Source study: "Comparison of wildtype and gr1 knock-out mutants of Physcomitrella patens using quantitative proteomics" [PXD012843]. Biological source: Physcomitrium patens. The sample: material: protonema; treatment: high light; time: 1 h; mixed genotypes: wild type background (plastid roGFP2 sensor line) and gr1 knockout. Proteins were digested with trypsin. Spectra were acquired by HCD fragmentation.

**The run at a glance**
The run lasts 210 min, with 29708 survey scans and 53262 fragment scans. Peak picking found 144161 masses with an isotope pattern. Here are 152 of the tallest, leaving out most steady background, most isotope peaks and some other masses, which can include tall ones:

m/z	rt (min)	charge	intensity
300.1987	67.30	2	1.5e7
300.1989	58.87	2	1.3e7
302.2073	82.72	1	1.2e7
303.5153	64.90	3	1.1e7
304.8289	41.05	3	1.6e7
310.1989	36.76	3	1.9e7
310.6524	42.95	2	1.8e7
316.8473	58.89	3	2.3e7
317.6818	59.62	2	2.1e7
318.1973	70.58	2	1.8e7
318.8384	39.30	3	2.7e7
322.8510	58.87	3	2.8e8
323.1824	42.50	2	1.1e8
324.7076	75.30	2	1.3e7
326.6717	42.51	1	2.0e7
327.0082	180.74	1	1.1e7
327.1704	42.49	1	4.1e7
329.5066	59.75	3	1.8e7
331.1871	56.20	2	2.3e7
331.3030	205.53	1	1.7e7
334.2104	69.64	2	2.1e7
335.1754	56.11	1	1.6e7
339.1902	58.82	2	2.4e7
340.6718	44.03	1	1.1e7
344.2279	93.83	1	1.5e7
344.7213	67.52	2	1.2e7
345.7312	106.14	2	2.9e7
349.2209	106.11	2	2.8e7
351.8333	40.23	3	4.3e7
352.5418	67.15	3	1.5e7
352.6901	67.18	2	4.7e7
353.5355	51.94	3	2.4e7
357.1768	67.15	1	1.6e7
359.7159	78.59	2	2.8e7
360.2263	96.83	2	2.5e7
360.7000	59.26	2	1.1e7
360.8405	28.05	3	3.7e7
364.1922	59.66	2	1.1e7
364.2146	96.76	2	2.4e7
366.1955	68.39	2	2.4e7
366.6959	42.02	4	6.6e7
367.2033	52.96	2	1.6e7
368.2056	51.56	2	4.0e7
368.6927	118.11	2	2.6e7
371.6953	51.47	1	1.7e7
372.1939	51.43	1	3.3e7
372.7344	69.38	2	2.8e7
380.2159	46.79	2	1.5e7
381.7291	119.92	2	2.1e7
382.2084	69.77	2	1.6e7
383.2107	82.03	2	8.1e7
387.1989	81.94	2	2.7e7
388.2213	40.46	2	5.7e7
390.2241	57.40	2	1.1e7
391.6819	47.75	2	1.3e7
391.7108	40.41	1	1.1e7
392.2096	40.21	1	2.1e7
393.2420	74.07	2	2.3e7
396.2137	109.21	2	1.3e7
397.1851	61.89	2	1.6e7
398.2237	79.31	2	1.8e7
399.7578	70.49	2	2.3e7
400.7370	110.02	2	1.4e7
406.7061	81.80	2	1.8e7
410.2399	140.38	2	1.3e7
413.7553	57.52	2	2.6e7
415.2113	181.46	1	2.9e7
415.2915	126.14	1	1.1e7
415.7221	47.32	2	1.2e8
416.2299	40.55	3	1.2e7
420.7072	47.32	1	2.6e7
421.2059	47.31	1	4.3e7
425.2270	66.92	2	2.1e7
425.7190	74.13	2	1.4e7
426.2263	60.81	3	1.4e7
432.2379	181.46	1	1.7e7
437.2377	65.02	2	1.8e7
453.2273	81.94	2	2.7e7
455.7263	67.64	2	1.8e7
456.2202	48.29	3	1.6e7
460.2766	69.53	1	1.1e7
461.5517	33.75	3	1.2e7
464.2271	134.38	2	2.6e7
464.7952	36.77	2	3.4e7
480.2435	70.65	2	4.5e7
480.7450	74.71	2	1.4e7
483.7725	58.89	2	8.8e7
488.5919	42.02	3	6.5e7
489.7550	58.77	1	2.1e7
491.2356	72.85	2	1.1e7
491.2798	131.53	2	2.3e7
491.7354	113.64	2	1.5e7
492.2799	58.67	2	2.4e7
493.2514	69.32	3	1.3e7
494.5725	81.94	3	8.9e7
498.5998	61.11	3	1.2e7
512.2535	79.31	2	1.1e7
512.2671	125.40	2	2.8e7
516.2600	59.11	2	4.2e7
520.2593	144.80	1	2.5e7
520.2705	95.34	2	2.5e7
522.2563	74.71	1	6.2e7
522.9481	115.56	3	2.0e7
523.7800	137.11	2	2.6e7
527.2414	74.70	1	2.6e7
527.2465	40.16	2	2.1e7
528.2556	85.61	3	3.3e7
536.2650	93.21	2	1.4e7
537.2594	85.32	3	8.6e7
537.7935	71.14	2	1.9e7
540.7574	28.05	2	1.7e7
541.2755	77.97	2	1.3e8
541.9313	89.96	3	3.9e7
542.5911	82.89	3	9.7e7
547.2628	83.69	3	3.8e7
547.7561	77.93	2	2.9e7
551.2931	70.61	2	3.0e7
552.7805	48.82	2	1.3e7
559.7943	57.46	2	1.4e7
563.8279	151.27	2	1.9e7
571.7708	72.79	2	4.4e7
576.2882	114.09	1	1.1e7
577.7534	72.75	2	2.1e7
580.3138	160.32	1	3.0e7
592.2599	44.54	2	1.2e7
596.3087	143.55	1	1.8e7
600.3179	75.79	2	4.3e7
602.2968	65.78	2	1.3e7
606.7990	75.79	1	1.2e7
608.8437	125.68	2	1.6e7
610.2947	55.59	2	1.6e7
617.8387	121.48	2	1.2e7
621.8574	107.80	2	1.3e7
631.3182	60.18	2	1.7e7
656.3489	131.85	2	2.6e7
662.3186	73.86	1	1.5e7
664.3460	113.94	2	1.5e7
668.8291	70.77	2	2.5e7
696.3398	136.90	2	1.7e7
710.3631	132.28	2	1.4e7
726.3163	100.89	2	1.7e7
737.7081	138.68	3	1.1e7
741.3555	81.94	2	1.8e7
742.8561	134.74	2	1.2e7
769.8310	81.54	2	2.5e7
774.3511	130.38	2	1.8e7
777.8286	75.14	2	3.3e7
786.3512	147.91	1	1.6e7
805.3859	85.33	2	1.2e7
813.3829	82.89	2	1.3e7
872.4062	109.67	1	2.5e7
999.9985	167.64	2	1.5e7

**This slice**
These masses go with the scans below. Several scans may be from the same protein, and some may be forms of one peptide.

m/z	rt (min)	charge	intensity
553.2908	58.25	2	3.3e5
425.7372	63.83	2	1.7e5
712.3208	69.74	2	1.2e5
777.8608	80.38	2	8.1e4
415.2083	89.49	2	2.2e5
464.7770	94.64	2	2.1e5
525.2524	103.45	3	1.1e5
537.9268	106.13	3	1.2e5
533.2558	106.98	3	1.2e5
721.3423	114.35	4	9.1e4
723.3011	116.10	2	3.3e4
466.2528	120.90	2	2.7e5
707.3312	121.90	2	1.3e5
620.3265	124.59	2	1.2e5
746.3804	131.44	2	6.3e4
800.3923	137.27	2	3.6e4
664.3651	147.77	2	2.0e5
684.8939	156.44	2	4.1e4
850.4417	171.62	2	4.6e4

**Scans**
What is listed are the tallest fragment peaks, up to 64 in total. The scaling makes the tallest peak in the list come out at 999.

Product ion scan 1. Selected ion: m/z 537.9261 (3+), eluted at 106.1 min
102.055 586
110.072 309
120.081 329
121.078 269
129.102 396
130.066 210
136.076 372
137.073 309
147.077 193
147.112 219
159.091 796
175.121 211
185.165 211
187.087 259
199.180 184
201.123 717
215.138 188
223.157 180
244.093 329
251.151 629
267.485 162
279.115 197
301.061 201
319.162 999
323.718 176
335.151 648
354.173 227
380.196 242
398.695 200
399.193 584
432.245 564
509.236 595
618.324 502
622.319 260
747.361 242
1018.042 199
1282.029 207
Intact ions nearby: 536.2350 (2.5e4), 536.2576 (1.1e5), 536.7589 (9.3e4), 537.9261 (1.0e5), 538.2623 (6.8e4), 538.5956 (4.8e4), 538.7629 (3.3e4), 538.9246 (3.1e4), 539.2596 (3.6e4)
Fragment annotation: y1 +K 147.112 | y3 +GD 319.162 | y4 +I 432.245 | y5 +W 618.324 | y6 +E 747.361 | b2 +LH 251.151 | b3 +E 380.196 | b4 +E 509.236 | b5 +I 622.319 | y1-H2O 129.102 | a2 223.157 | internal-NE 244.093 | immonium E 102.055 | immonium H 110.072 | immonium W 159.091
Rank 1: LHEEINEEWIGDK - confident
Source protein: NADH:ubiquinone oxidoreductase 76 kDa subunit (LOC112291282, A9RU38)

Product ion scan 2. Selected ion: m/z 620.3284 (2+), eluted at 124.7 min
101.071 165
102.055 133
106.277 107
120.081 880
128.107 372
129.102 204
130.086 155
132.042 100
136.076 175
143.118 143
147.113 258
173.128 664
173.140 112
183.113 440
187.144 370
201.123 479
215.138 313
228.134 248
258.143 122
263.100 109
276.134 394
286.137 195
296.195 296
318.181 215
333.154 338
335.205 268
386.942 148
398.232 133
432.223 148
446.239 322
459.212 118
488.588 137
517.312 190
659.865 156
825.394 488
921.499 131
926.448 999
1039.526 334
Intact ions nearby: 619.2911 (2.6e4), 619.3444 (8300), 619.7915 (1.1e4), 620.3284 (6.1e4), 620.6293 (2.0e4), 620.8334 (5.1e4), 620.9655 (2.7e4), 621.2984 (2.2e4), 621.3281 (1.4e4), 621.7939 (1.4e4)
Fragment annotation: y1 +K 147.113 | y7 825.394 | y8 +T 926.448 | y9 +L 1039.526 | b2 +VT 201.123 | y1-H2O 129.102 | y1-NH3 130.086 | y2-H2O 258.143 | b2-H2O 183.113 | b3-H2O 296.195 | a2 173.128 | internal-TL-CO 187.144 | internal-TL 215.138 | immonium E 102.055 | immonium F 120.081
Rank 1: VTLTSDSFLEK - probable
Source protein: VWFA domain-containing protein (LOC112285653, A0A2K1K686)

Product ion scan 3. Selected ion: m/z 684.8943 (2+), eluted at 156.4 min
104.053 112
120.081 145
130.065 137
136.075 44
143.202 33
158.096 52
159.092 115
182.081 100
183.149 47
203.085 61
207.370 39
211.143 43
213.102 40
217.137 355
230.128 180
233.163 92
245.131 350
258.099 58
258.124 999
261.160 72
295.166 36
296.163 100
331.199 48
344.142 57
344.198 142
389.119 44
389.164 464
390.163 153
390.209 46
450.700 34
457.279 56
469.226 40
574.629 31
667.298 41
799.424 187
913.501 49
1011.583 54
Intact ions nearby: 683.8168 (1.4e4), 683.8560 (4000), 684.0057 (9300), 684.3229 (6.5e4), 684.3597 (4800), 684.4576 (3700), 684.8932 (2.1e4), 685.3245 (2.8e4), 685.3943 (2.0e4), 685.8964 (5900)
Fragment annotation: y3 +PSK 331.199 | y7 799.424 | y9 +VL 1011.583 | b2 +IP 211.143 | b4 +FV 457.279 | a2 183.149 | immonium F 120.081
Rank 1: IPFVLPEELPSK - probable
Source protein: NAD(P)H-hydrate epimerase (LOC112279055, A0A7I4D2Z9)

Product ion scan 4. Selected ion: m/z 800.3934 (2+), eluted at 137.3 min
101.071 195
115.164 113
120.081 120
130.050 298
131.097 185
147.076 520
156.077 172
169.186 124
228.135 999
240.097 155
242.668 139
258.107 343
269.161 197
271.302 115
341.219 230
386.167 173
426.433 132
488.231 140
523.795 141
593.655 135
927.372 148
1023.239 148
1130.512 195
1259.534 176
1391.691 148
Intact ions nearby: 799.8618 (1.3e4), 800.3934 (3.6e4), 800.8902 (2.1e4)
Fragment annotation: y1 +H 156.077 | y2 +L 269.161 | y10 1130.512 | b2 +IN 228.135 | b3 +I 341.219 | immonium Q 101.071
Rank 1: INIESVQEGETMLH - probable
Source protein: VWFA domain-containing protein (LOC112285653, A0A2K1K686)

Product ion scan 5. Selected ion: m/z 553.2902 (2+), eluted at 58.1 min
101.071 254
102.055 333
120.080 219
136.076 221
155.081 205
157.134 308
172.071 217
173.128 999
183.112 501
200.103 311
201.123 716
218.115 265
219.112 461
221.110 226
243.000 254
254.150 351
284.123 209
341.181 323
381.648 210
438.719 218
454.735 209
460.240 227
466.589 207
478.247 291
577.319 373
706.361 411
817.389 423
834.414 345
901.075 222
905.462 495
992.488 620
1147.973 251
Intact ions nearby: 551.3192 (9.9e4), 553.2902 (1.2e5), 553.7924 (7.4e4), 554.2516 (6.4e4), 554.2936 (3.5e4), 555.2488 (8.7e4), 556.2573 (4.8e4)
Fragment annotation: y4 478.247 | y5 +V 577.319 | y6 +E 706.361 | y7 +Q 834.414 | y8 +A 905.462 | y9 +S 992.488 | b2 +LS 201.123 | y4-H2O 460.240 | y7-NH3 817.389 | b2-H2O 183.112 | b3-H2O 254.150 | a2 173.128 | internal-AQ 200.103 | immonium Q 101.071 | immonium E 102.055
Rank 1: LSAQEVETTK - confident
Source protein: VWFA domain-containing protein (LOC112285653, A0A2K1K686)

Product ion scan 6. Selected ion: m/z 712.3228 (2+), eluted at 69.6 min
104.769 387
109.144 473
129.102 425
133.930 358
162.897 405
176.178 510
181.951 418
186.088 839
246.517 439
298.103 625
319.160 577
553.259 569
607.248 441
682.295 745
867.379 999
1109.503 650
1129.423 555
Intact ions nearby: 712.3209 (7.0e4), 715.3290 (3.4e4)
Fragment annotation: y3 +DGK 319.160 | y5 +YA 553.259 | y6 +E 682.295 | y8 +NA 867.379 | y10 +EL 1109.503 | b2 +AN 186.088 | y1-H2O 129.102 | b3-NH3 298.103
Rank 1: ANEELNAEYADGK - confident
Source protein: NAD(P)H-hydrate epimerase (LOC112279055, A0A7I4D2Z9)

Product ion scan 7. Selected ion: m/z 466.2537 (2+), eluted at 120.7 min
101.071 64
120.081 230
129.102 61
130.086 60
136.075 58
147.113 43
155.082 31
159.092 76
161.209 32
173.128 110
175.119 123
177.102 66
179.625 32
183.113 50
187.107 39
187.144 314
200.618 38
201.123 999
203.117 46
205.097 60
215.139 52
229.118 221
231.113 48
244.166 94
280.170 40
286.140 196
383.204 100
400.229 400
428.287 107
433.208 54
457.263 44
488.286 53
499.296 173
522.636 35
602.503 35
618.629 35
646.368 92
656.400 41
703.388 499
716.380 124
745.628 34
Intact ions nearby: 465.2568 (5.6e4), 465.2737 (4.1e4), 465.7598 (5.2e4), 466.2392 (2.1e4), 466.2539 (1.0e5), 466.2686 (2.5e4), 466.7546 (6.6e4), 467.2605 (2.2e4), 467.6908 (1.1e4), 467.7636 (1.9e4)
Fragment annotation: y1 +R 175.119 | y4 +PGA 400.229 | y4²⁺ 200.618 | y5 +V 499.296 | y6 +F 646.368 | y7 +G 703.388 | b2 +DL 229.118 | b3 +G 286.140 | b4 +F 433.208 | y4-NH3 383.204 | a2 201.123 | internal-PG 155.082 | internal-GF-CO 177.102 | internal-GF 205.097 | immonium F 120.081
Rank 1: DLGFVPGAR - confident
Source protein: NADH:ubiquinone oxidoreductase 76 kDa subunit (LOC112291282, A9RU38)

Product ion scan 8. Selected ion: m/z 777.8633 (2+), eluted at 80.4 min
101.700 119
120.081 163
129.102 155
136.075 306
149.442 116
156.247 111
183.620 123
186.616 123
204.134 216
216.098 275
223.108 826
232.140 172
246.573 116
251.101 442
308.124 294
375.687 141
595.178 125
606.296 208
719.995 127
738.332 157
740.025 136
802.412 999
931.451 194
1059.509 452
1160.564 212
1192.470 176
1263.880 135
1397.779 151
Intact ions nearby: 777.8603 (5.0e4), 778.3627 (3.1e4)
Fragment annotation: y5 606.296 | y7 +PV 802.412 | y8 +E 931.451 | y10 +GA 1059.509 | y11 +T 1160.564 | b2 +SY 251.101 | b3 +G 308.124 | y1-H2O 129.102 | a2 223.108 | immonium Y 136.075
Rank 1: SYGSTGAEPVAEQMK - confident
Source protein: argininosuccinate lyase (LOC112295280, A0A2K1J0X5)

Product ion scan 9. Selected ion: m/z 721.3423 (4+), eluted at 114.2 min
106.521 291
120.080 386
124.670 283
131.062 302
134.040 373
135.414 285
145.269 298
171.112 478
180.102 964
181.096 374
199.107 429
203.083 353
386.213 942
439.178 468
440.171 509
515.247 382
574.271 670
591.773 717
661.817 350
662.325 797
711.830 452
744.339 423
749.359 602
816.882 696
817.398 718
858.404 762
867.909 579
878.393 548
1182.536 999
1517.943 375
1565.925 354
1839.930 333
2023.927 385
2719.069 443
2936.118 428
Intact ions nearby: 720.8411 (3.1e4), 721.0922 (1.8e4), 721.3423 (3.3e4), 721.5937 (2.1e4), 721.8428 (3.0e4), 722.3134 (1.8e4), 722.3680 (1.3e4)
Fragment annotation: y3 +PNR 386.213 | y4 +E 515.247 | y5 +F 662.325 | y6 +S 749.359 | y7 +E 878.393 | y10²⁺ +PTA 574.271 | b16²⁺ 816.882 | b17-H2O²⁺ 858.404 | immonium F 120.080
Rank 1: SPSHTIEVHLGNSSGETPTAESFEPNR as its M+2 isotope - probable
Source protein: VWFA domain-containing protein (LOC112285653, A0A2K1K686)

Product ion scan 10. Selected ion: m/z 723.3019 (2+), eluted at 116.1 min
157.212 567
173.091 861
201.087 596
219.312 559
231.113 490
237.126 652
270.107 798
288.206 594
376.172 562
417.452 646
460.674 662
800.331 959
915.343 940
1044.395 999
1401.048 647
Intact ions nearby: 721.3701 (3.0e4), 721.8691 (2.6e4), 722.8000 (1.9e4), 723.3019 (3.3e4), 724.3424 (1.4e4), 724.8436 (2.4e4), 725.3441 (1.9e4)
Fragment annotation: y6 800.331 | y7 +D 915.343 | y8 +E 1044.395 | b2 +EA 201.087 | y3-NH3 376.172 | b3-H2O 270.107 | a2 173.091
Rank 1: EASLEDYEDSMR as its M+1 isotope - probable
Source protein: aldehyde dehydrogenase (NAD(+)) (LOC112278756, A9TIC4)

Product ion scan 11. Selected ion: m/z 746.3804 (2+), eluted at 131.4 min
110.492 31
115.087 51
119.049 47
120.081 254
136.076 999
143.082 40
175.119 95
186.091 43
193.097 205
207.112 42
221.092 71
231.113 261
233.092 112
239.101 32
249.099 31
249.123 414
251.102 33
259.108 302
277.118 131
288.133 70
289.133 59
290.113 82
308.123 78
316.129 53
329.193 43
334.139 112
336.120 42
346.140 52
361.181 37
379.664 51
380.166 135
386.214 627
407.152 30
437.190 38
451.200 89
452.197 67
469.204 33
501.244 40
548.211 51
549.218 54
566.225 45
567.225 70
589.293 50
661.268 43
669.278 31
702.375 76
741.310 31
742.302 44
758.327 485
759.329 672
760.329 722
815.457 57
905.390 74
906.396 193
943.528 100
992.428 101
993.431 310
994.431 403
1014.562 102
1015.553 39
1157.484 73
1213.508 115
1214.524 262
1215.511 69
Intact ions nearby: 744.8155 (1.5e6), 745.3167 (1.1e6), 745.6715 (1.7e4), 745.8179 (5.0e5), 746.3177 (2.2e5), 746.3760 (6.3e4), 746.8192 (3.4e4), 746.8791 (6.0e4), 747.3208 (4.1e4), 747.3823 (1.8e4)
Fragment annotation: y1 +R 175.119 | y3 +GE 361.181 | y5 +VE 589.293 | y6 +I 702.375 | y7 +L 815.457 | y8 +Q 943.528 | y9 +A 1014.562 | b2 +AA 143.082 | a2 115.087 | immonium Y 136.076
Rank 1: AADGYAQLIVEGER - confident
Source protein: VWFA domain-containing protein (LOC112285653, A0A2K1K686)

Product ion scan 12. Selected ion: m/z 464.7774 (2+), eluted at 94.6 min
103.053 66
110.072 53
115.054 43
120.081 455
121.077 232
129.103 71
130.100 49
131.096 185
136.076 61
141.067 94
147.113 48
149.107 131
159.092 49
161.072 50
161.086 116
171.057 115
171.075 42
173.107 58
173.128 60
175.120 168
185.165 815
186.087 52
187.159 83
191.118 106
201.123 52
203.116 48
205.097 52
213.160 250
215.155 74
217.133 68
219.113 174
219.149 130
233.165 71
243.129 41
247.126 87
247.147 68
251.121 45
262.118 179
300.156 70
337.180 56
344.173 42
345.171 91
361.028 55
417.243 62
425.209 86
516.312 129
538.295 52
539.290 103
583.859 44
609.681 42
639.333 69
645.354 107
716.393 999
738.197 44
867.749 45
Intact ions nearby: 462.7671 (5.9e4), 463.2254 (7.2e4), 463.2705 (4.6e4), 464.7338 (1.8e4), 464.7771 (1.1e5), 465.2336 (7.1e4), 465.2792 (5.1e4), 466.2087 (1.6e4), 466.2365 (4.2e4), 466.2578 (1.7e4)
Fragment annotation: y1 +R 175.120 | y3 +LE 417.243 | y4 +V 516.312 | y5 +E 645.354 | y6 +A 716.393 | b2 +VI 213.160 | a2 185.165 | internal-AEV 300.156
Rank 1: VIAEVLER - confident
Source protein: aldehyde dehydrogenase (NAD(+)) (LOC112278756, A9TIC4)

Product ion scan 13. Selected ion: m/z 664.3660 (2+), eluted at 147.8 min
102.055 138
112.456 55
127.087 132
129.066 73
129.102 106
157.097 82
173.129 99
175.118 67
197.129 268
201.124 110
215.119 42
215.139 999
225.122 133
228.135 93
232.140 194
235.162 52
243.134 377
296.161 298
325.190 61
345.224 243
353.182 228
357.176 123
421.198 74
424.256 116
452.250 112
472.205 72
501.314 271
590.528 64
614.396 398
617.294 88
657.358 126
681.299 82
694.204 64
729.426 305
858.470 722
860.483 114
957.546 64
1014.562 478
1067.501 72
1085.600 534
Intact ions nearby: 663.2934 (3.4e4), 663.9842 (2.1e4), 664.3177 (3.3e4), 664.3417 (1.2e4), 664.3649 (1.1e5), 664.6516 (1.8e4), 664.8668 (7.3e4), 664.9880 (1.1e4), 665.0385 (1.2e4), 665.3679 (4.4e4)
Fragment annotation: y1 +R 175.118 | y2 +G 232.140 | y3 +L 345.224 | y5 +GV 501.314 | y6 +L 614.396 | y7 +D 729.426 | y8 +E 858.470 | y9 +V 957.546 | y10 +G 1014.562 | y11 +A 1085.600 | b2 +EI 243.134 | b2-H2O 225.122 | b3-H2O 296.161 | b4-H2O 353.182 | b5-H2O 452.250 | a1 102.055 | a2 215.139 | internal-AG 129.066 | internal-GV-CO 129.102 | internal-GV 157.097 | internal-AGV 228.135 | internal-AGVE 357.176
Rank 1: EIAGVEDLGVLGR - confident
Source protein: NADH:ubiquinone oxidoreductase 76 kDa subunit (LOC112291282, A9RU38)

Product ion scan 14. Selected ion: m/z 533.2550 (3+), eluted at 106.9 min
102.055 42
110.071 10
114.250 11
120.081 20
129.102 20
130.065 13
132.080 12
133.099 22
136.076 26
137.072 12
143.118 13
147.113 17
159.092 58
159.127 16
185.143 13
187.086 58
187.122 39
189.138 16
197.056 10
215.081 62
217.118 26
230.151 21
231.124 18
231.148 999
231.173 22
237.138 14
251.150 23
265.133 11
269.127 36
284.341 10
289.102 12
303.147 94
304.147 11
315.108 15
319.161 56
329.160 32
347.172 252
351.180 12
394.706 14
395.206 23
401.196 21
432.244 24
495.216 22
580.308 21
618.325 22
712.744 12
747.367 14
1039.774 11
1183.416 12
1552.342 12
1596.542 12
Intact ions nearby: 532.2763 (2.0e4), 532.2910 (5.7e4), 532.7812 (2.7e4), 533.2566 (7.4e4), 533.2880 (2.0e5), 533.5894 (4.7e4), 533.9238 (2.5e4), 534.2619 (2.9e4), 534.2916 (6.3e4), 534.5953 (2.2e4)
Fragment annotation: y1 +K 147.113 | y3 +GD 319.161 | y4 +I 432.244 | y5 +W 618.325 | y6 +E 747.367 | b2 +LH 251.150 | b4 +ED 495.216 | y1-H2O 129.102 | immonium E 102.055 | immonium H 110.071 | immonium W 159.092
Rank 1: LHEDINEEWIGDK - probable
Source protein: a variant or close relative of NADH:ubiquinone oxidoreductase 76 kDa subunit (LOC112291282, A9RU38)

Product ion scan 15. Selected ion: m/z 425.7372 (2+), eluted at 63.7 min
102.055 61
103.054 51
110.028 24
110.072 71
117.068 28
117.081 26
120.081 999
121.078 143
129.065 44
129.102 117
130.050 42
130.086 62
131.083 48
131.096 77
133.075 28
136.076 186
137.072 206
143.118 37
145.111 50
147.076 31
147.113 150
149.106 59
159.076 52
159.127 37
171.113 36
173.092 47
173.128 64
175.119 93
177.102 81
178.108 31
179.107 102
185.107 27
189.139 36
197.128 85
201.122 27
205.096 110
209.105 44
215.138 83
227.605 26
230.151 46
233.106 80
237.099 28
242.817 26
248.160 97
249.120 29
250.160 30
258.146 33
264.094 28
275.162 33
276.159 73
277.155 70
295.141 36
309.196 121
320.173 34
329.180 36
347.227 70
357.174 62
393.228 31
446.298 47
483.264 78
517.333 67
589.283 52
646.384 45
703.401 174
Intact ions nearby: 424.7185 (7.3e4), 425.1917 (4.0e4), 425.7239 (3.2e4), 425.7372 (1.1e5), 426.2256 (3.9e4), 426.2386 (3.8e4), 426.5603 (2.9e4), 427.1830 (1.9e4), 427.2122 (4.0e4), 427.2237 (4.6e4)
Fragment annotation: no assignments
Rank 1: unassigned

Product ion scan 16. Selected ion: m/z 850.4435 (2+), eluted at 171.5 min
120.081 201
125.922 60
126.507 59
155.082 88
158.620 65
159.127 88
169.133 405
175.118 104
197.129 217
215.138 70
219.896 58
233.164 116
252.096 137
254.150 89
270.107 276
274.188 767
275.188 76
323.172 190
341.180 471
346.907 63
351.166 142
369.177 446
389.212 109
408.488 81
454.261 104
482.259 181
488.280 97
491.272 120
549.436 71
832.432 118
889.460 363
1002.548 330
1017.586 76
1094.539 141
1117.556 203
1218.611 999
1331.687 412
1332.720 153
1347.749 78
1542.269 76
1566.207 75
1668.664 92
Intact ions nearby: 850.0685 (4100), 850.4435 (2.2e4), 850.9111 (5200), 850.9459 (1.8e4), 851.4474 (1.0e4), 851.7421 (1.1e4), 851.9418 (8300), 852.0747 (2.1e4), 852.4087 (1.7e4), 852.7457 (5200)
Fragment annotation: y1 +R 175.118 | y2 +V 274.188 | y3 +D 389.212 | y4 +V 488.280 | y7 +NMV 832.432 | y8 +G 889.460 | y9 +L 1002.548 | y10 +D 1117.556 | y11 +T 1218.611 | y12 +I 1331.687 | b3 +DGP 270.107 | b4 +V 369.177 | b5 +I 482.259 | b3-H2O 252.096 | b4-H2O 351.166 | a4 341.180 | a5 454.261 | internal-GP 155.082 | internal-PV-CO 169.133 | internal-PV 197.129 | internal-IT 215.138 | internal-GPV 254.150
Rank 1: DGPVITDLGNMVVDVR - confident
Source protein: ribose-5-phosphate isomerase (LOC112272703, A0A2K1IXK1)

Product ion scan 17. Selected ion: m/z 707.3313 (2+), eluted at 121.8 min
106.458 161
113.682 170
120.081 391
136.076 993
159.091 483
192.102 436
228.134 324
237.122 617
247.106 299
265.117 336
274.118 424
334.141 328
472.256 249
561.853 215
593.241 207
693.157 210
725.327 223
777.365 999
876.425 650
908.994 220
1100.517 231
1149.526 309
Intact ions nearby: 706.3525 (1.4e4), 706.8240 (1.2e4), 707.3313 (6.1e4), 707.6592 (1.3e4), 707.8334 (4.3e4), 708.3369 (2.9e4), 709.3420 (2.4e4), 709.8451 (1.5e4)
Fragment annotation: y5 593.241 | y7 +AI 777.365 | y8 +V 876.425 | y10 +SW 1149.526 | b2 +YT 265.117 | b2-H2O 247.106 | b3-H2O 334.141 | a2 237.122 | internal-SW 274.118 | immonium Y 136.076 | immonium W 159.091
Rank 1: YTSWVAIDDESK - probable
Source protein: VWFA domain-containing protein (LOC112285653, A0A2K1K686)

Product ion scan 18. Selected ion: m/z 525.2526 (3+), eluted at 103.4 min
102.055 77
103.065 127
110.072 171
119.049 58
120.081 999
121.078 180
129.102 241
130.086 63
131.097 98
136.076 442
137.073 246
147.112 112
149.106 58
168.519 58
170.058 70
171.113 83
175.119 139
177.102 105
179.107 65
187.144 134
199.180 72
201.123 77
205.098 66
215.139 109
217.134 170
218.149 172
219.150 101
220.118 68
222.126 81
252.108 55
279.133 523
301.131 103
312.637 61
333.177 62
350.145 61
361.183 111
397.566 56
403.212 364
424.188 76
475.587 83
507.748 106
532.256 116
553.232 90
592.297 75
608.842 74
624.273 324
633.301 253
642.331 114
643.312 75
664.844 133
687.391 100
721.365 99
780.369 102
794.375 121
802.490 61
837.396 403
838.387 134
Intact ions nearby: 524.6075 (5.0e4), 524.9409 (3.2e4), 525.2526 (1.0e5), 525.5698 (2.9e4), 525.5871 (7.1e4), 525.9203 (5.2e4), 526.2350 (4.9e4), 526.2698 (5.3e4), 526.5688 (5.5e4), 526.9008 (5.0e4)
Fragment annotation: y1 +R 175.119 | y3 +PM 403.212 | y4 +E 532.256 | y5 +T 633.301 | y6 +F 780.369 | y7 +G 837.396 | b2 +HN 252.108 | b4 +TA 424.188 | b5 +E 553.232 | b6 +A 624.273 | b6²⁺ 312.637 | b8 +LG 794.375 | immonium E 102.055 | immonium H 110.072 | immonium F 120.081
Rank 1: HNTAEALGFTEPMR - confident
Source protein: argininosuccinate lyase (LOC112295280, A0A2K1J0X5)

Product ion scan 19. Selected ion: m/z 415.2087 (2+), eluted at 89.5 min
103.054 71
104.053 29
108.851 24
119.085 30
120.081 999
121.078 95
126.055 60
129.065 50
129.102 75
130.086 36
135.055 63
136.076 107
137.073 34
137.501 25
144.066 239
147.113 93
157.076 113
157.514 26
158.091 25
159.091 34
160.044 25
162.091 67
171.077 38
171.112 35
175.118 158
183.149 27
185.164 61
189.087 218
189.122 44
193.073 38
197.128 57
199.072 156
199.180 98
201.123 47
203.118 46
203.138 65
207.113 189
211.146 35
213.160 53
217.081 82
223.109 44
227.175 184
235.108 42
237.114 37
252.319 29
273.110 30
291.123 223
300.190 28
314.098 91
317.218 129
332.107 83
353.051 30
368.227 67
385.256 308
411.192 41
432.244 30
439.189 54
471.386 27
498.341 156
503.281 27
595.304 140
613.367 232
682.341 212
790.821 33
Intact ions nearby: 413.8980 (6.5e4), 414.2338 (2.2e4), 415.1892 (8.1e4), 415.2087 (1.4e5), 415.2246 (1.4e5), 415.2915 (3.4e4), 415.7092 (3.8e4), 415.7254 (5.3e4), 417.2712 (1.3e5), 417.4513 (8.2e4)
Fragment annotation: y1 +K 147.113 | y3 +GL 317.218 | y4 +D 432.244 | y5 +Y 595.304 | y6 +S 682.341 | b2 +FS 235.108 | y1-H2O 129.102 | y1-NH3 130.086 | y3-NH3 300.190 | a2 207.113 | immonium F 120.081 | immonium Y 136.076
Rank 1: FSYDGLK - confident
Source protein: NADH:ubiquinone oxidoreductase 76 kDa subunit (LOC112291282, A9RU38)

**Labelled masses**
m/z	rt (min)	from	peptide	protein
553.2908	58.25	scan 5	LSAQEVETTK	VWFA domain-containing protein (A0A2K1K686)
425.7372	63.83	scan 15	unknown	-
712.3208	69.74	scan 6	ANEELNAEYADGK	NAD(P)H-hydrate epimerase (A0A7I4D2Z9)
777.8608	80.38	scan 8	SYGSTGAEPVAEQMK	argininosuccinate lyase (A0A2K1J0X5)
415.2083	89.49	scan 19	FSYDGLK	NADH:ubiquinone oxidoreductase 76 kDa subunit (A9RU38)
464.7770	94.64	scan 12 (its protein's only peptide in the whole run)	VIAEVLER	aldehyde dehydrogenase (NAD(+)) (A9TIC4) (rests on one peptide)
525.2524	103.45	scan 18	HNTAEALGFTEPMR	argininosuccinate lyase (A0A2K1J0X5)
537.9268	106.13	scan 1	LHEEINEEWIGDK	NADH:ubiquinone oxidoreductase 76 kDa subunit (A9RU38)
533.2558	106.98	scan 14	LHEDINEEWIGDK	a variant or close relative of NADH:ubiquinone oxidoreductase 76 kDa subunit (A9RU38)
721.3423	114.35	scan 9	SPSHTIEVHLGNSSGETPTAESFEPNR as its M+2 isotope	VWFA domain-containing protein (A0A2K1K686)
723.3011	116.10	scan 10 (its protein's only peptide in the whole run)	EASLEDYEDSMR as its M+1 isotope	aldehyde dehydrogenase (NAD(+)) (A9TIC4) (rests on one peptide)
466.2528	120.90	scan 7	DLGFVPGAR	NADH:ubiquinone oxidoreductase 76 kDa subunit (A9RU38)
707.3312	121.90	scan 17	YTSWVAIDDESK	VWFA domain-containing protein (A0A2K1K686)
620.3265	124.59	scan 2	VTLTSDSFLEK	VWFA domain-containing protein (A0A2K1K686)
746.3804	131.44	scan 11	AADGYAQLIVEGER	VWFA domain-containing protein (A0A2K1K686)
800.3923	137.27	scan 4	INIESVQEGETMLH	VWFA domain-containing protein (A0A2K1K686)
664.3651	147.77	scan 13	EIAGVEDLGVLGR	NADH:ubiquinone oxidoreductase 76 kDa subunit (A9RU38)
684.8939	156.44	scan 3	IPFVLPEELPSK	NAD(P)H-hydrate epimerase (A0A7I4D2Z9)
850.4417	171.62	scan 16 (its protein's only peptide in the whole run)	DGPVITDLGNMVVDVR	ribose-5-phosphate isomerase (A0A2K1IXK1) (rests on one peptide)

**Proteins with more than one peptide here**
- Scans 1, 7, 13, 14 and 19: 5 peptides of NADH:ubiquinone oxidoreductase 76 kDa subunit (LOC112291282, A9RU38) or of its close relatives.
- Scans 2, 4, 5, 9, 11 and 17: 6 peptides of VWFA domain-containing protein (LOC112285653, A0A2K1K686). These scans cover residues 194-220, 223-233, 431-444, 592-605, 683-694 and 928-937 of its 998 residues.
- Scans 3 and 6: 2 peptides of NAD(P)H-hydrate epimerase (LOC112279055, A0A7I4D2Z9). These scans cover residues 239-250 and 532-544 of its 597 residues.
- Scans 8 and 18: 2 peptides of argininosuccinate lyase (LOC112295280, A0A2K1J0X5). These scans cover residues 288-301 and 514-528 of its 536 residues.
- Scans 10 and 12: 2 peptides of aldehyde dehydrogenase (NAD(+)) (LOC112278756, A9TIC4). These scans cover residues 54-65 and 205-212 of its 511 residues.